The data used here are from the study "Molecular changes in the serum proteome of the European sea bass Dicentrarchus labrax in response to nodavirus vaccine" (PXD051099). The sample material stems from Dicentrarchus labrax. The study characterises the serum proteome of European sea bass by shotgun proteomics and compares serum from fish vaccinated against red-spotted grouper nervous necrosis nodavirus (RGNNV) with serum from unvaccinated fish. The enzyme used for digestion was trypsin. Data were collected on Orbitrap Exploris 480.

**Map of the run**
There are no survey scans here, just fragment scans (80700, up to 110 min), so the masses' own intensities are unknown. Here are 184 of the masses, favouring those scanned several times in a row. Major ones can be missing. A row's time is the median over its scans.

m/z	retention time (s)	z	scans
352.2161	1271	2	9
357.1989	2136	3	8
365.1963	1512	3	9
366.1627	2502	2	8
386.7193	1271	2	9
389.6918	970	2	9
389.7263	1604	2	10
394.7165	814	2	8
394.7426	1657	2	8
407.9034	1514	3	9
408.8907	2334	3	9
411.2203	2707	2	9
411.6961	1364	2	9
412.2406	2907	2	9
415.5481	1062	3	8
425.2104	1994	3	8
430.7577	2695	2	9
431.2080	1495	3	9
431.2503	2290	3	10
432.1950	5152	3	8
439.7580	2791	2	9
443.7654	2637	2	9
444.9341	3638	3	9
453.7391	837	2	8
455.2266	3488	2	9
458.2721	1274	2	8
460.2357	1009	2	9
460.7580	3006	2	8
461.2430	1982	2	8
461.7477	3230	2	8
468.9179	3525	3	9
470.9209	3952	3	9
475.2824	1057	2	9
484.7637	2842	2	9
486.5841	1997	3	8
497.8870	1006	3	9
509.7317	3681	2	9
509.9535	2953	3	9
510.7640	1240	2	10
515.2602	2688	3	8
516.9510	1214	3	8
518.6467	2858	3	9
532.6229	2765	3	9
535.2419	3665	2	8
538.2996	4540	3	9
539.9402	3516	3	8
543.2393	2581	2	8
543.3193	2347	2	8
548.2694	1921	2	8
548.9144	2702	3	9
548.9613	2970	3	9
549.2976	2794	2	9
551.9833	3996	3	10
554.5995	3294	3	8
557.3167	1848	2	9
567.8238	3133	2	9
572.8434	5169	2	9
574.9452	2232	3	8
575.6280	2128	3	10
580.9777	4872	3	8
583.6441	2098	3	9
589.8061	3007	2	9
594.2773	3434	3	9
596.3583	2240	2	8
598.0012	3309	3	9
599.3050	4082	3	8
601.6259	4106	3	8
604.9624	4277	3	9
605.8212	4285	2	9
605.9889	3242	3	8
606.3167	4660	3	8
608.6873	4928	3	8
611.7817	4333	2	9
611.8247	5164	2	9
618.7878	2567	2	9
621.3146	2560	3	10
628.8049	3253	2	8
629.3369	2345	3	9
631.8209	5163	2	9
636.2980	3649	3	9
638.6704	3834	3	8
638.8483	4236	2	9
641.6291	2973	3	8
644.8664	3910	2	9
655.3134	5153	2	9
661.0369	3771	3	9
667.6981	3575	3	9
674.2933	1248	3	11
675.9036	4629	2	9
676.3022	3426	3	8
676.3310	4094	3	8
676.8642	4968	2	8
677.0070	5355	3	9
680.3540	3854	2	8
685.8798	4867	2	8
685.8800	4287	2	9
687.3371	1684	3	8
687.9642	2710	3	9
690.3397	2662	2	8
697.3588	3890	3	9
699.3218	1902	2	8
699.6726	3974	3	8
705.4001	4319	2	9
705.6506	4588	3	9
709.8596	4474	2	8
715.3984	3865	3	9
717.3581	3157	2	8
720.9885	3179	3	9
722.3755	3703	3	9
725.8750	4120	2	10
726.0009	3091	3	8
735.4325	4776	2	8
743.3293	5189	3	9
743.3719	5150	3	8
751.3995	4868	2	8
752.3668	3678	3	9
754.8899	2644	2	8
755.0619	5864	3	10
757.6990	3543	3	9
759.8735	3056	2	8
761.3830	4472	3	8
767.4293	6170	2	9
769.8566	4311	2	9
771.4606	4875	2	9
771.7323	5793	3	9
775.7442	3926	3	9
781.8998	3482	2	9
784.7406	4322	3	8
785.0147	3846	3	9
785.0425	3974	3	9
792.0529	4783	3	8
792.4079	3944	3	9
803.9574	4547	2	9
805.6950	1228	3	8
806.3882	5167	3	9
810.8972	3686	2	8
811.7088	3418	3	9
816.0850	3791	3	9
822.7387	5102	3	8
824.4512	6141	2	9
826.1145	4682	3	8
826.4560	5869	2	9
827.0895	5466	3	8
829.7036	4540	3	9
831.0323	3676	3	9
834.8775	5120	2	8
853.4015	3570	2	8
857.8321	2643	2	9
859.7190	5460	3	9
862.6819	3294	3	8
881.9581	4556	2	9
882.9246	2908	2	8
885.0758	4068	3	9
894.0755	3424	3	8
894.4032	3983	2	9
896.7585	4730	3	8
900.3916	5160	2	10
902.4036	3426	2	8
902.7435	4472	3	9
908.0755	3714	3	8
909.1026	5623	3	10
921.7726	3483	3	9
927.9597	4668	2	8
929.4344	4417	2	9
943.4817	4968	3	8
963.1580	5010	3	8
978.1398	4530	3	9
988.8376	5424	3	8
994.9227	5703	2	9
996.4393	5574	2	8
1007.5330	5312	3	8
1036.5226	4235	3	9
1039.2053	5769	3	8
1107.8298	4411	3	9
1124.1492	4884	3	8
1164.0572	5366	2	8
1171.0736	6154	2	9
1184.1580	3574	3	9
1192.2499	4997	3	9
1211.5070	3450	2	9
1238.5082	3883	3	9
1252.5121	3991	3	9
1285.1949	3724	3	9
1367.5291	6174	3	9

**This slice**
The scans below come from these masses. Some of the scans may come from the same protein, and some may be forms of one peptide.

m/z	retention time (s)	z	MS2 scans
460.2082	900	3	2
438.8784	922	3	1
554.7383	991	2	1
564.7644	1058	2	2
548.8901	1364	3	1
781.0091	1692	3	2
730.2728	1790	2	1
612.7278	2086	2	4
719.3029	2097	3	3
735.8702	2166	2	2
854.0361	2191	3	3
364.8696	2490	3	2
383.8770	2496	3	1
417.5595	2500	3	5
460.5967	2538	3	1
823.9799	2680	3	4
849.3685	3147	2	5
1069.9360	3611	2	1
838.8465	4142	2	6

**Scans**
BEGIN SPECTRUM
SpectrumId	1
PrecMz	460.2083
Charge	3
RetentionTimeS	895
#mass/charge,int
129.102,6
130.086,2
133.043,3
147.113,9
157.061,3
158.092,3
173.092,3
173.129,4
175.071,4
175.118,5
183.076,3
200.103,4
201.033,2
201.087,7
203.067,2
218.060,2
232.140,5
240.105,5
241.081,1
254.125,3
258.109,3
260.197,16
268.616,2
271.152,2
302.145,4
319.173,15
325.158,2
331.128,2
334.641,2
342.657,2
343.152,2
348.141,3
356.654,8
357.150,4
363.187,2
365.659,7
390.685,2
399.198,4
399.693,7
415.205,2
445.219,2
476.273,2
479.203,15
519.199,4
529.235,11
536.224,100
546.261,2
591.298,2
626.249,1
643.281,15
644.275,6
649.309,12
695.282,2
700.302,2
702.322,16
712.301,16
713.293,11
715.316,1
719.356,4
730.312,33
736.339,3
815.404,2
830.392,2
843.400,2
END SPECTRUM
Peptide matches: {"NREENSLGC(+57.02)SGR": "99%"}
From: Integrin beta subunit tail domain-containing protein (LOC127367762, A0A8C4GLZ1)
Matched peaks:
133.043 → imm C(cam)
158.092 → y1-NH3
175.118 → y1
218.060 → internal GC(+57.02)
232.140 → y2
240.105 → y4++
254.125 → b2-NH3
268.616 → y5++
271.152 → b2
302.145 → y3-NH3
319.173 → y3
325.158 → y6++
356.654 → b6-H2O++
357.150 → b6-NH3++
365.659 → b6++
479.203 → y4
519.199 → y5-NH3
529.235 → b4
536.224 → y5
626.249 → b5-NH3
643.281 → b5
649.309 → y6
702.322 → a6
712.301 → b6-H2O
730.312 → b6
736.339 → y7
815.404 → a7
843.400 → b7

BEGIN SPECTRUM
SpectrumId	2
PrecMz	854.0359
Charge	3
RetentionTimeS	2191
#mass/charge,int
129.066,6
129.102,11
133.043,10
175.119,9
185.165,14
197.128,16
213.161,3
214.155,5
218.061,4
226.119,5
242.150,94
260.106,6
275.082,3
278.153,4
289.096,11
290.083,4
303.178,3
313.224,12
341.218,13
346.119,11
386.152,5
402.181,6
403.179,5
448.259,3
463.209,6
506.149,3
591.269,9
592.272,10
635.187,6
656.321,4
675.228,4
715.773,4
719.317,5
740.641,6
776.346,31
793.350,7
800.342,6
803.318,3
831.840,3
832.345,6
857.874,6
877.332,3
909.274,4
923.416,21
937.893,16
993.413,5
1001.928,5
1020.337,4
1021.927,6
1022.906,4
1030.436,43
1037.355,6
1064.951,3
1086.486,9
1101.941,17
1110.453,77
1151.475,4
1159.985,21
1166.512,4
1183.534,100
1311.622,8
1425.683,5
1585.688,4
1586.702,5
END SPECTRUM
Peptide matches: {"GALVC(+57.02)GQC(+57.02)EC(+57.02)NKPYFGQQC(+57.02)QR": "99%"}
From: Integrin beta subunit tail domain-containing protein (LOC127367762, A0A8C4GLZ1)
Matched peaks:
129.066 → b2
133.043 → imm C(cam)
175.119 → y1
185.165 → internal LV-CO
213.161 → internal LV
214.155 → a3
218.061 → internal C(+57.02)G
242.150 → b3
260.106 → internal VC(+57.02)
275.082 → internal C(+57.02)N
289.096 → internal QC(+57.02)
290.083 → internal C(+57.02)E
303.178 → y2
313.224 → a4
341.218 → b4
346.119 → internal C(+57.02)GQ
403.179 → internal C(+57.02)NK
463.209 → y3
506.149 → internal C(+57.02)GQC(+57.02)
591.269 → y4
592.272 → y9++
656.321 → y10++
719.317 → y5
776.346 → y6
793.350 → y12++
857.874 → y13++
923.416 → y7
937.893 → y14++
993.413 → y15-NH3++
1001.928 → y15++
1021.927 → y16-NH3++
1030.436 → y16++
1086.486 → y8
1101.941 → y17-NH3++
1110.453 → y17++
1151.475 → y18-NH3++
1159.985 → y18++
1166.512 → y9-NH3
1183.534 → y9
1311.622 → y10
1425.683 → y11
1585.688 → y12
1586.702 → y12 13C

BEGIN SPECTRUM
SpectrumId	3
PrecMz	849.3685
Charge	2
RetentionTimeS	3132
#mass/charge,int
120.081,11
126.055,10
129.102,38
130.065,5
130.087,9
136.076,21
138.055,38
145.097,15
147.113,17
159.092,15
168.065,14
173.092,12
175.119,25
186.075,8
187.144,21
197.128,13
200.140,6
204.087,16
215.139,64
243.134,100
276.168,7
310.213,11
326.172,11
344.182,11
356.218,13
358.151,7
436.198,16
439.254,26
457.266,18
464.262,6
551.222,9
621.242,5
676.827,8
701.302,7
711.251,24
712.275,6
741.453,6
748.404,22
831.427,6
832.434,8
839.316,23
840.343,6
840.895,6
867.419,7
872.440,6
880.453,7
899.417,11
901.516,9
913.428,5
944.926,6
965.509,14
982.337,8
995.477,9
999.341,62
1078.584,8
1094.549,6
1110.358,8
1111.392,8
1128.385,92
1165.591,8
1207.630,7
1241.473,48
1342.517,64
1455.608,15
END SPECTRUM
Peptide matches: {"LEITLEC(+57.02)QC(+57.02)DC(+57.02)TR": "99%"}
From: Integrin beta subunit tail domain-containing protein (LOC127367762, A0A8C4GLZ1)
Matched peaks:
175.119 → y1
215.139 → a2
243.134 → b2
276.168 → y2
326.172 → internal EIT-H2O
344.182 → internal EIT
356.218 → b3
436.198 → y3
439.254 → b4-H2O
457.266 → b4
551.222 → y4
621.242 → y9++
711.251 → y5
839.316 → y6
999.341 → y7
1110.358 → y8-H2O
1128.385 → y8
1241.473 → y9
1342.517 → y10
1455.608 → y11

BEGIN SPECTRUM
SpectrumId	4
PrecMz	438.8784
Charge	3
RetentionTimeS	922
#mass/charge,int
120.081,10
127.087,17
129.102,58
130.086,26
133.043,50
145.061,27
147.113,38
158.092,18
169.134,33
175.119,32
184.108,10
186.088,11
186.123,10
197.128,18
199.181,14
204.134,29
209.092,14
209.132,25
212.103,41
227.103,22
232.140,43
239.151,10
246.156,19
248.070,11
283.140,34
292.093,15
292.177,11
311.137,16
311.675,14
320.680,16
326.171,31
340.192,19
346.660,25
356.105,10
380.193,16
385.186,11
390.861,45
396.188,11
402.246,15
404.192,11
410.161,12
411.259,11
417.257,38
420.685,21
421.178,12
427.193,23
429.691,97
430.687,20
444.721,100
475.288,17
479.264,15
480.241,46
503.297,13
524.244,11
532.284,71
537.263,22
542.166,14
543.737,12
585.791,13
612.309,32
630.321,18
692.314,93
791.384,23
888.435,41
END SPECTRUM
Peptide matches: {"SGPNAPVC(+57.02)N(+0.98)GRGK": "99%"}
From: Integrin beta subunit tail domain-containing protein (LOC127367762, A0A8C4GLZ1)
Matched peaks:
129.102 → y1-H2O
130.086 → y1-NH3
133.043 → imm C(cam)
145.061 → b2
147.113 → y1
158.092 → internal NA-CO
169.134 → internal PV-CO
184.108 → internal PN-CO
186.088 → internal NA
186.123 → y2-H2O
197.128 → internal PV
204.134 → y2
209.132 → y4++
212.103 → internal PN
283.140 → internal PNA
346.660 → y6++
380.193 → internal PNAP
390.861 → y11+++
417.257 → y4
427.193 → b5
444.721 → y8++
479.264 → internal PNAPV
480.241 → y9++
524.244 → b6
532.284 → y5
537.263 → y10++
585.791 → y11++
692.314 → y6
791.384 → y7
888.435 → y8

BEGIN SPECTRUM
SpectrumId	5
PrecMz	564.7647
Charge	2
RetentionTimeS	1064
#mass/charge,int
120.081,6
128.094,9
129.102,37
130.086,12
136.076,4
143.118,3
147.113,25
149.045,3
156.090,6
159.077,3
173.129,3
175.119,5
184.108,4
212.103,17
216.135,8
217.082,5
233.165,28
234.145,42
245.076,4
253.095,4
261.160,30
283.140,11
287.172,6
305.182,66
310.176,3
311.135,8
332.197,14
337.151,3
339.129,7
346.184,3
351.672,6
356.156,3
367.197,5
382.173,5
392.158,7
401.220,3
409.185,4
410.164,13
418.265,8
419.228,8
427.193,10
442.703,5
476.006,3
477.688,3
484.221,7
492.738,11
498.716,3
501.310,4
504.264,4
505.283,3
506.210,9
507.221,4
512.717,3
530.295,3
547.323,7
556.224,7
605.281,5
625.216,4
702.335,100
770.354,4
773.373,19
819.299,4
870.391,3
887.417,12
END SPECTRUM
Compared with scan 4, this peptide measures about 186.10 Da lighter. The peaks in common include that scan's b5. Shifted by that mass, divided by the ion's charge: that scan's y5 to 346.184 (y3 here), y6 to 506.210 (y4 here), y7 to 605.281 (y5 here), y8 to 702.335 (y6 here), y8++ to 351.672 (y6++ here).
Peptide matches: {"SGPNAPVC(+57.02)NGR": "99%"}
From: Integrin beta subunit tail domain-containing protein (LOC127367762, A0A8C4GLZ1)
Matched peaks:
175.119 → y1
283.140 → internal PNA
339.129 → b4-NH3
346.184 → y3
351.672 → y6++
356.156 → b4
409.185 → b5-H2O
410.164 → b5-NH3
427.193 → b5
484.221 → y9-NH3++
492.738 → y9++
506.210 → y4
507.221 → b6-NH3
605.281 → y5
702.335 → y6
773.373 → y7
870.391 → y8-NH3
887.417 → y8

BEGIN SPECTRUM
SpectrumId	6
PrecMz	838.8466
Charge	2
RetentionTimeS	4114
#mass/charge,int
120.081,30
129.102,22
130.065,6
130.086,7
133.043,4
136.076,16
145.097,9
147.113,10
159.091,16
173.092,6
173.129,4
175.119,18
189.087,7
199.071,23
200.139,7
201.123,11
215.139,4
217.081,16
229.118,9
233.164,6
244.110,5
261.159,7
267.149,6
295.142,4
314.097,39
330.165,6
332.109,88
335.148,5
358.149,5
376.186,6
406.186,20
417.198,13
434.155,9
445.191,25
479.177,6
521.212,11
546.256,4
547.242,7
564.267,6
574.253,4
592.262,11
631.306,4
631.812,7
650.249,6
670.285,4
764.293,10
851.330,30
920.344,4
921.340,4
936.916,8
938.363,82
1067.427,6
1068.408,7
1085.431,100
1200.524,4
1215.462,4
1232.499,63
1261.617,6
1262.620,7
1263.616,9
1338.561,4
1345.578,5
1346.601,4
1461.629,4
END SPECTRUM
Peptide matches: {"DTDLFFSSNEDAC(+57.02)R": "99%"}
From: Integrin beta subunit tail domain-containing protein (LOC127367762, A0A8C4GLZ1)
Matched peaks:
120.081 → imm F
133.043 → imm C(cam)
175.119 → y1
189.087 → a2
199.071 → b2-H2O
201.123 → internal DL-CO
217.081 → b2
229.118 → internal DL
233.164 → internal LF-CO
261.159 → internal LF
267.149 → internal FF-CO
295.142 → internal FF
314.097 → b3-H2O
330.165 → internal TDL
332.109 → b3
335.148 → y2
376.186 → internal DLF
406.186 → y3
417.198 → a4
445.191 → b4
521.212 → y4
564.267 → a5
574.253 → b5-H2O
592.262 → b5
650.249 → y5
764.293 → y6
851.330 → y7
920.344 → y8-H2O
921.340 → y8-NH3
938.363 → y8
1067.427 → y9-H2O
1068.408 → y9-NH3
1085.431 → y9
1215.462 → y10-NH3
1232.499 → y10
1345.578 → y11

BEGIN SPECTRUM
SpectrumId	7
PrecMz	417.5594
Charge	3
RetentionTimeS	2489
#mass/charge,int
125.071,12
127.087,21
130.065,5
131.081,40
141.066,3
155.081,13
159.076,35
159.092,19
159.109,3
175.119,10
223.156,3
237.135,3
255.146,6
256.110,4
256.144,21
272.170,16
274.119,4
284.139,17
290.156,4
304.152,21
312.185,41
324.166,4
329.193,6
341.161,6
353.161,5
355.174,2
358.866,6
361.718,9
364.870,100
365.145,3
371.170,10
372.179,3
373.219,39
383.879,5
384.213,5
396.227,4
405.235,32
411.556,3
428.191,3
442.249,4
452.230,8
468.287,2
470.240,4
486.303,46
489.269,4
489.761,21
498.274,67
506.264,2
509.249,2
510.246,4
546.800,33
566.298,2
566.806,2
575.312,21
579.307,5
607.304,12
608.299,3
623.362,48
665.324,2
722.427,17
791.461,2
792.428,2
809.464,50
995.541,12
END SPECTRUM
Peptide matches: {"TGPWSVHITPR": "99%"}
From: Integrin beta subunit tail domain-containing protein (LOC127367762, A0A8C4GLZ1)
Matched peaks:
127.087 → internal GP-CO
131.081 → a2
141.066 → b2-H2O
155.081 → internal GP
159.076 → b2
159.092 → imm W
175.119 → y1
237.135 → internal VH
255.146 → y2-NH3
256.110 → internal WS-H2O
256.144 → internal PW-CO
272.170 → y2
274.119 → internal WS
284.139 → internal PW
312.185 → y5++
324.166 → internal SVH
341.161 → internal GPW
353.161 → internal PWS-H2O
361.718 → y6++
364.870 → y9+++
371.170 → internal PWS
373.219 → y3
383.879 → y10+++
384.213 → y10+++ 13C
396.227 → y7-H2O++
405.235 → y7++
411.556 → parent-H2O+++
428.191 → internal GPWS
470.240 → internal PWSV
486.303 → y4
489.269 → y8-H2O++
489.761 → y8-NH3++
498.274 → y8++
510.246 → internal WSVH
546.800 → y9++
575.312 → y10++
623.362 → y5
722.427 → y6
809.464 → y7
995.541 → y8

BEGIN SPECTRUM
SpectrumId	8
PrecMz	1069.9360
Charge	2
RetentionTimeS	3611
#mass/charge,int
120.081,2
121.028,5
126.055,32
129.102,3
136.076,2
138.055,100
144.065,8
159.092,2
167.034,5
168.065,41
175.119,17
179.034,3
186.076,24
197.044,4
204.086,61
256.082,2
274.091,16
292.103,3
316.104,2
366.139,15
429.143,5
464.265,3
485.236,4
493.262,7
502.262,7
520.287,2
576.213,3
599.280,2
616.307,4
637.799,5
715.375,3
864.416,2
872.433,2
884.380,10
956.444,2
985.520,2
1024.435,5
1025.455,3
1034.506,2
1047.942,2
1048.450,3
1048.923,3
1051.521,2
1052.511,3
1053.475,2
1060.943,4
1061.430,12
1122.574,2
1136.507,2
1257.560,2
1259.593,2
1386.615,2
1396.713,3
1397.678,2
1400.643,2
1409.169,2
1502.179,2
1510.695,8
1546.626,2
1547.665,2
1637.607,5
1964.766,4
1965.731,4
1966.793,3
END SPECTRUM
Peptide matches: unassigned

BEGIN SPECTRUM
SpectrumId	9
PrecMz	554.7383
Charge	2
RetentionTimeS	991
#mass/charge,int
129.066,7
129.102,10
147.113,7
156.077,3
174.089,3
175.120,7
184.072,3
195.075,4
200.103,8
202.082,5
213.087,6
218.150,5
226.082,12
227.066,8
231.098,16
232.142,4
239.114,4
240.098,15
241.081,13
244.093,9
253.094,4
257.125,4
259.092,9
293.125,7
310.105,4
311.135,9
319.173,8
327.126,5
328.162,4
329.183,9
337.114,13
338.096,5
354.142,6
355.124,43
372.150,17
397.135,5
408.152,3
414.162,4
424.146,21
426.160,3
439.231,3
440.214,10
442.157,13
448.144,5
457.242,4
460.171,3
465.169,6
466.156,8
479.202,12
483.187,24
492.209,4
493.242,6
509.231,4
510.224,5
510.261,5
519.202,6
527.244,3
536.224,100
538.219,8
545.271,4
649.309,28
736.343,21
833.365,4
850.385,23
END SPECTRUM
Compared with scan 1, the neutral mass is about 270.14 Da lighter. Shared peaks include that scan's y1, y2, y3, y4, y5, y6 and y7. Moved by the same mass: scan 1's b4 to 259.092 (b2 here), b6 to 460.171 (b4 here).
Peptide matches: {"EENSLGC(+57.02)SGR": "99%"}
From: Integrin beta subunit tail domain-containing protein (LOC127367762, A0A8C4GLZ1)
Matched peaks:
174.089 → internal NS-CO
175.120 → y1
184.072 → internal NS-H2O
202.082 → internal NS
226.082 → internal EN-H2O
231.098 → a2
232.142 → y2
241.081 → b2-H2O
244.093 → internal EN
259.092 → b2
319.173 → y3
355.124 → b3-H2O
442.157 → b4-H2O
460.171 → b4
479.202 → y4
519.202 → y5-NH3
536.224 → y5
649.309 → y6
736.343 → y7
833.365 → y8-NH3
850.385 → y8

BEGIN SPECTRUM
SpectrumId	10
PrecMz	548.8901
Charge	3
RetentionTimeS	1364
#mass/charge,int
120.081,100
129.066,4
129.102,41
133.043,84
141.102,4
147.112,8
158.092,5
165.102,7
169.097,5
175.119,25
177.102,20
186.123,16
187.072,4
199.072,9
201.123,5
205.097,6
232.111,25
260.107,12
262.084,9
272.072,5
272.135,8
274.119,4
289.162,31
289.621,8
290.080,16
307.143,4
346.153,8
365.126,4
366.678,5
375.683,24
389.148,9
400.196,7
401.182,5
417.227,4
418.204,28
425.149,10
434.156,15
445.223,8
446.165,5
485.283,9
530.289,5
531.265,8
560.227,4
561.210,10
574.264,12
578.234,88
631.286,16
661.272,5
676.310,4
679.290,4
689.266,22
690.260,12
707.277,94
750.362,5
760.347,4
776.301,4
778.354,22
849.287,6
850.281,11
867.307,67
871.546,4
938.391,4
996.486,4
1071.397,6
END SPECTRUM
Peptide matches: {"GKC(+57.02)VEGFC(+57.02)EC(+57.02)ENR": "99%"}
From: Integrin beta subunit tail domain-containing protein (LOC127367762, A0A8C4GLZ1)
Matched peaks:
120.081 → imm F
133.043 → imm C(cam)
158.092 → y1-NH3
169.097 → b2-NH3
175.119 → y1
177.102 → internal GF-CO
186.123 → b2
187.072 → internal EG
205.097 → internal GF
232.111 → internal C(+57.02)V-CO
260.107 → internal C(+57.02)V
262.084 → internal C(+57.02)E-CO
272.072 → internal C(+57.02)E-H2O
272.135 → y2-NH3
289.162 → y2
289.621 → y4++
290.080 → internal C(+57.02)E
307.143 → b6-H2O++
346.153 → b3
365.126 → internal GFC(+57.02)
389.148 → internal C(+57.02)VE
400.196 → y3-H2O
401.182 → y3-NH3
417.227 → a4
418.204 → y3
425.149 → y6-H2O++
434.156 → y6++
445.223 → b4
560.227 → y4-H2O
561.210 → y4-NH3
574.264 → b5
578.234 → y4
631.286 → b6
689.266 → y5-H2O
707.277 → y5
750.362 → a7
760.347 → b7-H2O
778.354 → b7
850.281 → y6-NH3
867.307 → y6
938.391 → b8
1071.397 → y8

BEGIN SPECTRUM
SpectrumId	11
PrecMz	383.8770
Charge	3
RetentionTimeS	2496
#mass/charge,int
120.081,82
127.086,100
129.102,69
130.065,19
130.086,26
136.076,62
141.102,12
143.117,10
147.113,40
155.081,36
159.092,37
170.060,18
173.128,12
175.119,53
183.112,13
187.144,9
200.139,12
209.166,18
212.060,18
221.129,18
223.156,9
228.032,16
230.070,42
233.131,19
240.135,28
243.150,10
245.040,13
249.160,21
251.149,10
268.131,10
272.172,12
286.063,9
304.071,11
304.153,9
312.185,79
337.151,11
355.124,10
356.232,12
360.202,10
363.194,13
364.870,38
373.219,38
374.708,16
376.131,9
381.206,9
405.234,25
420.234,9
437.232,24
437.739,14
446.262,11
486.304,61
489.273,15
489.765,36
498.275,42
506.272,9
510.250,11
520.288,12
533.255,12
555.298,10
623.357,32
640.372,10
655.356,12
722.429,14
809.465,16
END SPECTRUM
Compared with scan 7, the neutral mass is about 101.05 Da lighter. Shared peaks include scan 7's y4, y5, y5++, y6, y7, y7++, y8++ and y9+++.
Peptide matches: {"GPWSVHITPR": "99%"}
From: Integrin beta subunit tail domain-containing protein (LOC127367762, A0A8C4GLZ1)
Matched peaks:
127.086 → a2
155.081 → b2
159.092 → imm W
175.119 → y1
272.172 → y2
312.185 → y5++
364.870 → y9+++
373.219 → y3
405.234 → y7++
486.304 → y4
489.273 → y8-H2O++
489.765 → y8-NH3++
498.275 → y8++
623.357 → y5
722.429 → y6
809.465 → y7

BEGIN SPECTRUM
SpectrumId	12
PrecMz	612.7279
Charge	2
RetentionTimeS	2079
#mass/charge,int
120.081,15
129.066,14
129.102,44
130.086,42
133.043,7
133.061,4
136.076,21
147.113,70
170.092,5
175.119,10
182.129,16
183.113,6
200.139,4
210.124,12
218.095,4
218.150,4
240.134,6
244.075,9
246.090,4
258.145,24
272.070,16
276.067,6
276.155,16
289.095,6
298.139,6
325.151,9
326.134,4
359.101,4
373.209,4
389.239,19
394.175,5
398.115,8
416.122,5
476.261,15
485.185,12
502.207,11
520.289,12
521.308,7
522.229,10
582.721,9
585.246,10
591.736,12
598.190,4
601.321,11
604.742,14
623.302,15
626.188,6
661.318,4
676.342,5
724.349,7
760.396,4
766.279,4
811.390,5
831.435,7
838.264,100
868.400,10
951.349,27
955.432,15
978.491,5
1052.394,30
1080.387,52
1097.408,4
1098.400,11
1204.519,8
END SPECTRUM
Peptide matches: no peptide assigned

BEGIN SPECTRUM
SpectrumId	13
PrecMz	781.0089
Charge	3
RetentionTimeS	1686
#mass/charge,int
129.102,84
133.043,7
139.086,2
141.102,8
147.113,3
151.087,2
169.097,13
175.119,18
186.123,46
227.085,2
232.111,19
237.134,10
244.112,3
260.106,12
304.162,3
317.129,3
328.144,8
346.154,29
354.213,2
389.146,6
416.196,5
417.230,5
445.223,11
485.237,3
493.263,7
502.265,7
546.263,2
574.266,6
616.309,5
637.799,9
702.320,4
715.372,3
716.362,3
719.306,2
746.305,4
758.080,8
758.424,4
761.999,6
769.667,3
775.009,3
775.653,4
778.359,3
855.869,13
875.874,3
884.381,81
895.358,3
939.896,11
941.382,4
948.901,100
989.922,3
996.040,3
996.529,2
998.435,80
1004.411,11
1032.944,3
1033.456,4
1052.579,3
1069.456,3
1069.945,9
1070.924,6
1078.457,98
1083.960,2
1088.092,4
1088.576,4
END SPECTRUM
Relative to scan 10, this peptide measures about 696.36 Da heavier. The peaks in common include that scan's b2, b3, b4, b5, b7 and y1. Shifted by that mass, divided by the ion's charge: that scan's y4++ to 637.799 (y10++ here).
Peptide matches: {"GKC(+57.02)VEGFC(+57.02)EC(+57.02)ENRVNPTER": "99%"}
From: Integrin beta subunit tail domain-containing protein (LOC127367762, A0A8C4GLZ1)
Matched peaks:
133.043 → imm C(cam)
169.097 → b2-NH3
175.119 → y1
186.123 → b2
232.111 → internal C(+57.02)V-CO
260.106 → internal C(+57.02)V
304.162 → y2
328.144 → b3-H2O
346.154 → b3
389.146 → internal C(+57.02)VE
417.230 → a4
445.223 → b4
485.237 → y4-NH3
493.263 → y8++
502.265 → y4
574.266 → b5
616.309 → y5
637.799 → y10++
702.320 → y11++
715.372 → y6
719.306 → y17+++
761.999 → y18+++
775.009 → parent-H2O+++
778.359 → b7
855.869 → y13++
875.874 → y14-NH3++
884.381 → y14++
939.896 → y15-H2O++
948.901 → y15++
989.922 → y16-NH3++
998.435 → y16++
1069.456 → y17-H2O++
1069.945 → y17-NH3++
1078.457 → y17++
1083.960 → b18++

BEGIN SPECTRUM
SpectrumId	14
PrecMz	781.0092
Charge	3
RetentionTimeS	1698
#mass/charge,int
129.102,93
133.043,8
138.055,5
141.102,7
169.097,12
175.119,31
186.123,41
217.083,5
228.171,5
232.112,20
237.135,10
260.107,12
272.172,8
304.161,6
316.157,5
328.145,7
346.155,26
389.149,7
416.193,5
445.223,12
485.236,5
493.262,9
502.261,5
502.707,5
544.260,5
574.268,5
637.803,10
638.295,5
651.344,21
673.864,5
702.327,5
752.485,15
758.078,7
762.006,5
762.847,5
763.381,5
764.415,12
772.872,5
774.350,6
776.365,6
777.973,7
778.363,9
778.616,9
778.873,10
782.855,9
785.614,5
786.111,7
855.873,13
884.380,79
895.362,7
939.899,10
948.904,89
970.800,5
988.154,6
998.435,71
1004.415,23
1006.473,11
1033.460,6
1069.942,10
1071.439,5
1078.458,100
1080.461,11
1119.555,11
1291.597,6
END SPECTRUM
The same precursor as scan 13 and at about the same time. Recurring here: that scan's y10++, y11++, y13++, y14++, y15++, y16++, y17++ and y18+++.
Peptide matches: {"GKC(+57.02)VEGFC(+57.02)EC(+57.02)ENRVNPTER": "99%"}
From: Integrin beta subunit tail domain-containing protein (LOC127367762, A0A8C4GLZ1)
Matched peaks:
133.043 → imm C(cam)
169.097 → b2-NH3
175.119 → y1
186.123 → b2
232.112 → internal C(+57.02)V-CO
260.107 → internal C(+57.02)V
304.161 → y2
328.145 → b3-H2O
346.155 → b3
389.149 → internal C(+57.02)VE
445.223 → b4
485.236 → y4-NH3
493.262 → y8++
502.261 → y4
574.268 → b5
637.803 → y10++
702.327 → y11++
762.006 → y18+++
778.363 → b7
855.873 → y13++
884.380 → y14++
939.899 → y15-H2O++
948.904 → y15++
998.435 → y16++
1069.942 → y17-NH3++
1078.458 → y17++

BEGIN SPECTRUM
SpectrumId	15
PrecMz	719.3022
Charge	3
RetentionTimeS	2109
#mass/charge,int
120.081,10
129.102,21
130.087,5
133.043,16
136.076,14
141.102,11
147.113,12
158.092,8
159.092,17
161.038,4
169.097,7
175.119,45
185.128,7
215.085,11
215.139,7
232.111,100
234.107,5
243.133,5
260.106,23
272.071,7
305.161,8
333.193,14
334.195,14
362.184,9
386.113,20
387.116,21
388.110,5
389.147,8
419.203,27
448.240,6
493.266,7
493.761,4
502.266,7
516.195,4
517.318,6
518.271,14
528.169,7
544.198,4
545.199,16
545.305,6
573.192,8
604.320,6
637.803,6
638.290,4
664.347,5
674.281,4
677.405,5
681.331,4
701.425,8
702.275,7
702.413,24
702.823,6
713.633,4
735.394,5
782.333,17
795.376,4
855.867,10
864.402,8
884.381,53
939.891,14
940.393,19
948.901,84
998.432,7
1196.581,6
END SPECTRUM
Compared with scan 13, this peptide measures about 185.12 Da lighter. Recurring here: that scan's y1, y4, y8++, y10++, y13++, y14++, y15++ and y16++. Moved by the same mass: that scan's b4 to 260.106 (b2 here), b5 to 389.147 (b3 here).
Peptide matches: {"C(+57.02)VEGFC(+57.02)EC(+57.02)ENRVNPTER": "99%"}
From: Integrin beta subunit tail domain-containing protein (LOC127367762, A0A8C4GLZ1)
Matched peaks:
120.081 → imm F
133.043 → a1
158.092 → y1-NH3
175.119 → y1
232.111 → a2
260.106 → b2
389.147 → b3
493.266 → y8++
502.266 → y4
637.803 → y10++
713.633 → parent-NH3+++
782.333 → y12++
855.867 → y13++
884.381 → y14++
939.891 → y15-H2O++
940.393 → y15-NH3++
948.901 → y15++
998.432 → y16++

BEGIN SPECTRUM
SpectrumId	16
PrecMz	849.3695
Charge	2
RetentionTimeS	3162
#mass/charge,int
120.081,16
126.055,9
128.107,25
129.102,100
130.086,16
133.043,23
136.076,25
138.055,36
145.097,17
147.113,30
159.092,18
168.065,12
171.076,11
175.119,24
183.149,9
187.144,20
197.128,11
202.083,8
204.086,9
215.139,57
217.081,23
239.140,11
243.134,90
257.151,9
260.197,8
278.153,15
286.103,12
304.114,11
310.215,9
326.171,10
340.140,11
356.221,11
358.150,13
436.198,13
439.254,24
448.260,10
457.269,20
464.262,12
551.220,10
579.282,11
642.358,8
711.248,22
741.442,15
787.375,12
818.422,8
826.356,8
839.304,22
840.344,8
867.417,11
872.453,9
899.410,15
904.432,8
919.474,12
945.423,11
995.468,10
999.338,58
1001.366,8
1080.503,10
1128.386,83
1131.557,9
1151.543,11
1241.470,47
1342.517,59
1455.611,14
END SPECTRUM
Same precursor as scan 3. The peaks in common include that scan's y4, y5, y6, y7, y8, y9, y10 and y11.
Peptide matches: {"LEITLEC(+57.02)QC(+57.02)DC(+57.02)TR": "99%"}
From: Integrin beta subunit tail domain-containing protein (LOC127367762, A0A8C4GLZ1)
Matched peaks:
133.043 → imm C(cam)
175.119 → y1
215.139 → a2
243.134 → b2
356.221 → b3
436.198 → y3
439.254 → b4-H2O
457.269 → b4
551.220 → y4
711.248 → y5
839.304 → y6
999.338 → y7
1128.386 → y8
1241.470 → y9
1342.517 → y10
1455.611 → y11

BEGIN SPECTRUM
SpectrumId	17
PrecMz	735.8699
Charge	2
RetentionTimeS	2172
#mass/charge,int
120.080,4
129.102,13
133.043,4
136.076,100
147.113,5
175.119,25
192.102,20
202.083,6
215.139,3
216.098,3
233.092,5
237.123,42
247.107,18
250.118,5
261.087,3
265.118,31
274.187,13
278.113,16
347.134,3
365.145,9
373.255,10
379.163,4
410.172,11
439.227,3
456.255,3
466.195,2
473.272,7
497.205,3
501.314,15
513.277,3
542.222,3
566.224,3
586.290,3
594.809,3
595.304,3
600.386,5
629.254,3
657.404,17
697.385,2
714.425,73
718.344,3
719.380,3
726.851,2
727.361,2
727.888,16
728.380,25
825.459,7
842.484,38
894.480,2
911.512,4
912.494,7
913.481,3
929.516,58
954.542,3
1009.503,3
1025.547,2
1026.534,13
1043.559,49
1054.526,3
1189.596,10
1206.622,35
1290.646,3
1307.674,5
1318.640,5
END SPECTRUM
Peptide matches: {"YTYNSQGGVQVVR": "99%"}
From: Integrin beta subunit tail domain-containing protein (LOC127367762, A0A8C4GLZ1)
Matched peaks:
136.076 → imm Y
175.119 → y1
202.083 → internal NS
216.098 → internal SQ
237.123 → a2
247.107 → b2-H2O
250.118 → internal YN-CO
265.118 → b2
274.187 → y2
278.113 → internal YN
347.134 → internal YNS-H2O
365.145 → internal YNS
373.255 → y3
379.163 → internal TYN
410.172 → b3-H2O
456.255 → y9-H2O++
466.195 → internal TYNS
501.314 → y4
513.277 → y10-H2O++
542.222 → b4
594.809 → y11-H2O++
595.304 → y11-NH3++
600.386 → y5
629.254 → b5
657.404 → y6
714.425 → y7
727.361 → parent-NH3++
825.459 → y8-NH3
842.484 → y8
911.512 → y9-H2O
912.494 → y9-NH3
929.516 → y9
1025.547 → y10-H2O
1026.534 → y10-NH3
1043.559 → y10
1189.596 → y11-NH3
1206.622 → y11
1290.646 → y12-NH3
1307.674 → y12

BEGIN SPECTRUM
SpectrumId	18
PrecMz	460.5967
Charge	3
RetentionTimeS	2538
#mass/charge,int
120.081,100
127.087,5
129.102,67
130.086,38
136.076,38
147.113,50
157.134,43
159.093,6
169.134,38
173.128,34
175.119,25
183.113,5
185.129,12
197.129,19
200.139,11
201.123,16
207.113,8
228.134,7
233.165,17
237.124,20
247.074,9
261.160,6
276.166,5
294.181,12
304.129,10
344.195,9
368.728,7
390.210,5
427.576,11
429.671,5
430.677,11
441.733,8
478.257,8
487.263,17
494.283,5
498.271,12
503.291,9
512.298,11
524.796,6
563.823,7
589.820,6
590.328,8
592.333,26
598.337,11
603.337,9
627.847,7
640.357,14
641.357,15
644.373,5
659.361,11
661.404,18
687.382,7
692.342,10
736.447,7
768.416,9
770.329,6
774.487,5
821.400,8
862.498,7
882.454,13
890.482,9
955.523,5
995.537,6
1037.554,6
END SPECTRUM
Peptide matches: {"ALSLLNQHLNTR": "99%"}
From: Eukaryotic translation elongation factor 1 gamma (eef1g, A0A8C4GRE2)
Matched peaks:
157.134 → a2
175.119 → y1
185.129 → b2
276.166 → y2
390.210 → y3
441.733 → y7++
498.271 → y8++
503.291 → y4
589.820 → y10-NH3++
590.328 → y10-NH3++ 13C
598.337 → y10++
603.337 → b11++
640.357 → y5
768.416 → y6
882.454 → y7
995.537 → y8

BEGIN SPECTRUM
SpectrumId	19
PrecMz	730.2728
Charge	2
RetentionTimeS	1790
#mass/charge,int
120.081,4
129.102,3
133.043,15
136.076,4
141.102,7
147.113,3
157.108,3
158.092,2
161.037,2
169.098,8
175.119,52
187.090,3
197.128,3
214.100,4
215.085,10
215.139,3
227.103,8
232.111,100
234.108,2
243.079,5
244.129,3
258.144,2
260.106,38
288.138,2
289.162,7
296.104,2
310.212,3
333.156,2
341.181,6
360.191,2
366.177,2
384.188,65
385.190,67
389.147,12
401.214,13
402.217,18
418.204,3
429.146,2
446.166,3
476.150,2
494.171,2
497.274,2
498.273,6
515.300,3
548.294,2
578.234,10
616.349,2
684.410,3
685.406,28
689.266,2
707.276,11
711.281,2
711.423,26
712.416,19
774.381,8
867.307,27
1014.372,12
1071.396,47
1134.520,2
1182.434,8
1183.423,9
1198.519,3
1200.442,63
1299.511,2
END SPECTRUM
Compared with scan 10, the neutral mass is about 185.12 Da lighter. The peaks in common include scan 10's y1, y2, y3, y4, y5, y6 and y8. Moved by the same mass: scan 10's b4 to 260.106 (b2 here), b5 to 389.147 (b3 here), b6 to 446.166 (b4 here).
Peptide matches: {"C(+57.02)VEGFC(+57.02)EC(+57.02)ENR": "99%"}
From: Integrin beta subunit tail domain-containing protein (LOC127367762, A0A8C4GLZ1)
Matched peaks:
120.081 → imm F
133.043 → a1
157.108 → y1-H2O
158.092 → y1-NH3
175.119 → y1
232.111 → a2
260.106 → b2
289.162 → y2
389.147 → b3
418.204 → y3
446.166 → b4
494.171 → internal EGFC(+57.02)
578.234 → y4
689.266 → y5-H2O
707.276 → y5
867.307 → y6
1014.372 → y7
1071.396 → y8
1182.434 → y9-H2O
1183.423 → y9-NH3
1200.442 → y9
1299.511 → y10

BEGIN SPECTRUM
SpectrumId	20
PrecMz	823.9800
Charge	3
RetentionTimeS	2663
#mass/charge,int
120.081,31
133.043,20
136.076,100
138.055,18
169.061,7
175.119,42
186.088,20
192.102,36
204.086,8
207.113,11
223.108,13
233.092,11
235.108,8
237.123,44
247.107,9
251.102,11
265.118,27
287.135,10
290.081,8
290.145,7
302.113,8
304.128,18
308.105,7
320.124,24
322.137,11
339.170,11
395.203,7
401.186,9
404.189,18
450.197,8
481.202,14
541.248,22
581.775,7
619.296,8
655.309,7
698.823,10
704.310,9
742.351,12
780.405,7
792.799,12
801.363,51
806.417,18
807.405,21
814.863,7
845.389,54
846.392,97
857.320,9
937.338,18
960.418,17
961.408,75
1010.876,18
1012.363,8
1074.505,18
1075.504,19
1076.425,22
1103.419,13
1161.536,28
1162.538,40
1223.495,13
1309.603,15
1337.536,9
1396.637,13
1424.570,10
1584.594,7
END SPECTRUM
Peptide matches: {"YTGQFC(+57.02)EC(+57.02)SNFDC(+57.02)PYHNDR": "99%"}
From: Integrin beta subunit tail domain-containing protein (LOC127367762, A0A8C4GLZ1)
Matched peaks:
120.081 → imm F
133.043 → imm C(cam)
136.076 → imm Y
175.119 → y1
186.088 → internal GQ
237.123 → a2
247.107 → b2-H2O
265.118 → b2
287.135 → internal TGQ
290.081 → internal C(+57.02)E
290.145 → y2
304.128 → b3-H2O
308.105 → internal FC(+57.02)
322.137 → b3
401.186 → y6++
404.189 → y3
450.197 → b4
481.202 → y7++
541.248 → y4
704.310 → y5
792.799 → y12++
801.363 → y6
857.320 → y13++
937.338 → y14++
961.408 → y7
1010.876 → y15++
1076.425 → y8
1103.419 → y17++
1223.495 → y9
1337.536 → y10
1424.570 → y11
1584.594 → y12

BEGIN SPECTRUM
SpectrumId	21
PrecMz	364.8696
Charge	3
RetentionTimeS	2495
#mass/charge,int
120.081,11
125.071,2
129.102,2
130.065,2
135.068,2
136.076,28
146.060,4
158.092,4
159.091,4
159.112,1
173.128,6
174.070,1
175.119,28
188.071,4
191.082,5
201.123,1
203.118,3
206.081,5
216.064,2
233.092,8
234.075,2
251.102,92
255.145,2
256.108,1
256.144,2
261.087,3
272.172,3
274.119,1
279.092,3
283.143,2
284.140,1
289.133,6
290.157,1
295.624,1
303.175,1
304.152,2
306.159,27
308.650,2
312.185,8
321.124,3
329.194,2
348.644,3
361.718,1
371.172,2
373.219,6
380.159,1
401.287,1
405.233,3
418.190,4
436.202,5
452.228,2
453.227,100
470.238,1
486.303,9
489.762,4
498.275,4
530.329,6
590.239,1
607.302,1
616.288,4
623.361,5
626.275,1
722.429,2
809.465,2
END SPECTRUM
Compared with scan 11, the neutral mass is about 57.02 Da lighter. Recurring here: scan 11's y3, y4, y5, y5++, y6, y7, y7++ and y8++.
Peptide matches: {"PWSVHITPR": "99%"}
From: Integrin beta subunit tail domain-containing protein (LOC127367762, A0A8C4GLZ1)
Matched peaks:
158.092 → y1-NH3
159.091 → imm W
175.119 → y1
255.145 → y2-NH3
256.144 → a2
272.172 → y2
284.140 → b2
304.152 → b5++
312.185 → y5++
361.718 → y6++
371.172 → b3
373.219 → y3
405.233 → y7++
452.228 → b4-H2O
470.238 → b4
486.303 → y4
489.762 → y8-NH3++
498.275 → y8++
607.302 → b5
623.361 → y5
722.429 → y6
809.465 → y7

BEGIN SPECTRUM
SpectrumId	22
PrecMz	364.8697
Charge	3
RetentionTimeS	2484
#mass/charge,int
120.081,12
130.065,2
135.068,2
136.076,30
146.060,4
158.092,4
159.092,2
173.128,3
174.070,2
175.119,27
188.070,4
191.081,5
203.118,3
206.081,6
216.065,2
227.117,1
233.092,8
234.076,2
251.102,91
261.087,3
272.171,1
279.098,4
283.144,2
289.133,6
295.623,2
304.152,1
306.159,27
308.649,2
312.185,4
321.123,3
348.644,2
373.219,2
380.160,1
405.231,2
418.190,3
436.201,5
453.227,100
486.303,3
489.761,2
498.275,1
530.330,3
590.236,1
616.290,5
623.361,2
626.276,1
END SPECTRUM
Same precursor as scan 21 and at about the same time. Recurring here: that scan's y1, y2, y3, y4, y5, y5++, y7++ and y8++.
Peptide matches: {"PWSVHITPR": "90%"}
From: Integrin beta subunit tail domain-containing protein (LOC127367762, A0A8C4GLZ1)
Matched peaks:
158.092 → y1-NH3
159.092 → imm W
175.119 → y1
272.171 → y2
304.152 → b5++
312.185 → y5++
373.219 → y3
405.231 → y7++
486.303 → y4
489.761 → y8-NH3++
498.275 → y8++
623.361 → y5

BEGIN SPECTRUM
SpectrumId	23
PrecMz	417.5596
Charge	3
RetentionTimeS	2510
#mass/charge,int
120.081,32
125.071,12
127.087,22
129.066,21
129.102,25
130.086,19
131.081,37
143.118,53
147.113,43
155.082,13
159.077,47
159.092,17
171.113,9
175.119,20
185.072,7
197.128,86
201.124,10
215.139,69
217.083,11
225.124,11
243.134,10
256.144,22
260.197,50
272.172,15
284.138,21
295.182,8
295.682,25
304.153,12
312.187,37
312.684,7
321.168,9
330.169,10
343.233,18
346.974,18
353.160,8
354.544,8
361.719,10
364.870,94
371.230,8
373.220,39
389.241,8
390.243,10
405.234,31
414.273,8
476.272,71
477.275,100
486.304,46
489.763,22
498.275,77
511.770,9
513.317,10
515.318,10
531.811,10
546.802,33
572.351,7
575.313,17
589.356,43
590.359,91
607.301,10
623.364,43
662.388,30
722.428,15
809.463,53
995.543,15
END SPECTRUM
The same precursor as scan 7 and at about the same time. The peaks in common include scan 7's y6++, y7, y7++, y8, y8++, y9++, y9+++ and y10++.
Peptide matches: {"TGPWSVHITPR": "99%"}
From: Integrin beta subunit tail domain-containing protein (LOC127367762, A0A8C4GLZ1)
Matched peaks:
131.081 → a2
159.077 → b2
159.092 → imm W
175.119 → y1
272.172 → y2
312.187 → y5++
361.719 → y6++
364.870 → y9+++
373.220 → y3
405.234 → y7++
486.304 → y4
489.763 → y8-NH3++
498.275 → y8++
546.802 → y9++
575.313 → y10++
607.301 → internal PWSVH
623.364 → y5
722.428 → y6
809.463 → y7
995.543 → y8

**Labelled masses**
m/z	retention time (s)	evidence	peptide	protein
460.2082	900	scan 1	NREENSLGC(+57.02)SGR	Integrin beta subunit tail domain-containing protein (A0A8C4GLZ1)
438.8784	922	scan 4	SGPNAPVC(+57.02)N(+0.98)GRGK	Integrin beta subunit tail domain-containing protein (A0A8C4GLZ1)
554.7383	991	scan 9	EENSLGC(+57.02)SGR	Integrin beta subunit tail domain-containing protein (A0A8C4GLZ1)
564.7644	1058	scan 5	SGPNAPVC(+57.02)NGR	Integrin beta subunit tail domain-containing protein (A0A8C4GLZ1)
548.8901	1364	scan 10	GKC(+57.02)VEGFC(+57.02)EC(+57.02)ENR	Integrin beta subunit tail domain-containing protein (A0A8C4GLZ1)
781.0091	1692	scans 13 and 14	GKC(+57.02)VEGFC(+57.02)EC(+57.02)ENRVNPTER	Integrin beta subunit tail domain-containing protein (A0A8C4GLZ1)
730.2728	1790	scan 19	C(+57.02)VEGFC(+57.02)EC(+57.02)ENR	Integrin beta subunit tail domain-containing protein (A0A8C4GLZ1)
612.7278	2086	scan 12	unlabelled	-
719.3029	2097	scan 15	C(+57.02)VEGFC(+57.02)EC(+57.02)ENRVNPTER	Integrin beta subunit tail domain-containing protein (A0A8C4GLZ1)
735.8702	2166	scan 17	YTYNSQGGVQVVR	Integrin beta subunit tail domain-containing protein (A0A8C4GLZ1)
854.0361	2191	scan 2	GALVC(+57.02)GQC(+57.02)EC(+57.02)NKPYFGQQC(+57.02)QR	Integrin beta subunit tail domain-containing protein (A0A8C4GLZ1)
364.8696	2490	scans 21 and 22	PWSVHITPR	Integrin beta subunit tail domain-containing protein (A0A8C4GLZ1)
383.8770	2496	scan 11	GPWSVHITPR	Integrin beta subunit tail domain-containing protein (A0A8C4GLZ1)
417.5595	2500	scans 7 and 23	TGPWSVHITPR	Integrin beta subunit tail domain-containing protein (A0A8C4GLZ1)
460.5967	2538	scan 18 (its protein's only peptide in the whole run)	ALSLLNQHLNTR	eef1g (rests on one peptide)
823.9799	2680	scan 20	YTGQFC(+57.02)EC(+57.02)SNFDC(+57.02)PYHNDR	Integrin beta subunit tail domain-containing protein (A0A8C4GLZ1)
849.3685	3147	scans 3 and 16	LEITLEC(+57.02)QC(+57.02)DC(+57.02)TR	Integrin beta subunit tail domain-containing protein (A0A8C4GLZ1)
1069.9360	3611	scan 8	unlabelled	-
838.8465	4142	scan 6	DTDLFFSSNEDAC(+57.02)R	Integrin beta subunit tail domain-containing protein (A0A8C4GLZ1)

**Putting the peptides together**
- Scans 1, 2, 3, 4, 5, 6, 7, 9, 10, 11, 13, 14, 15, 16, 17, 19, 20, 21, 22 and 23: 16 peptides of Integrin beta subunit tail domain-containing protein (LOC127367762, A0A8C4GLZ1). These scans cover residues 69-81, 177-187 and 195-303 of its 457 residues.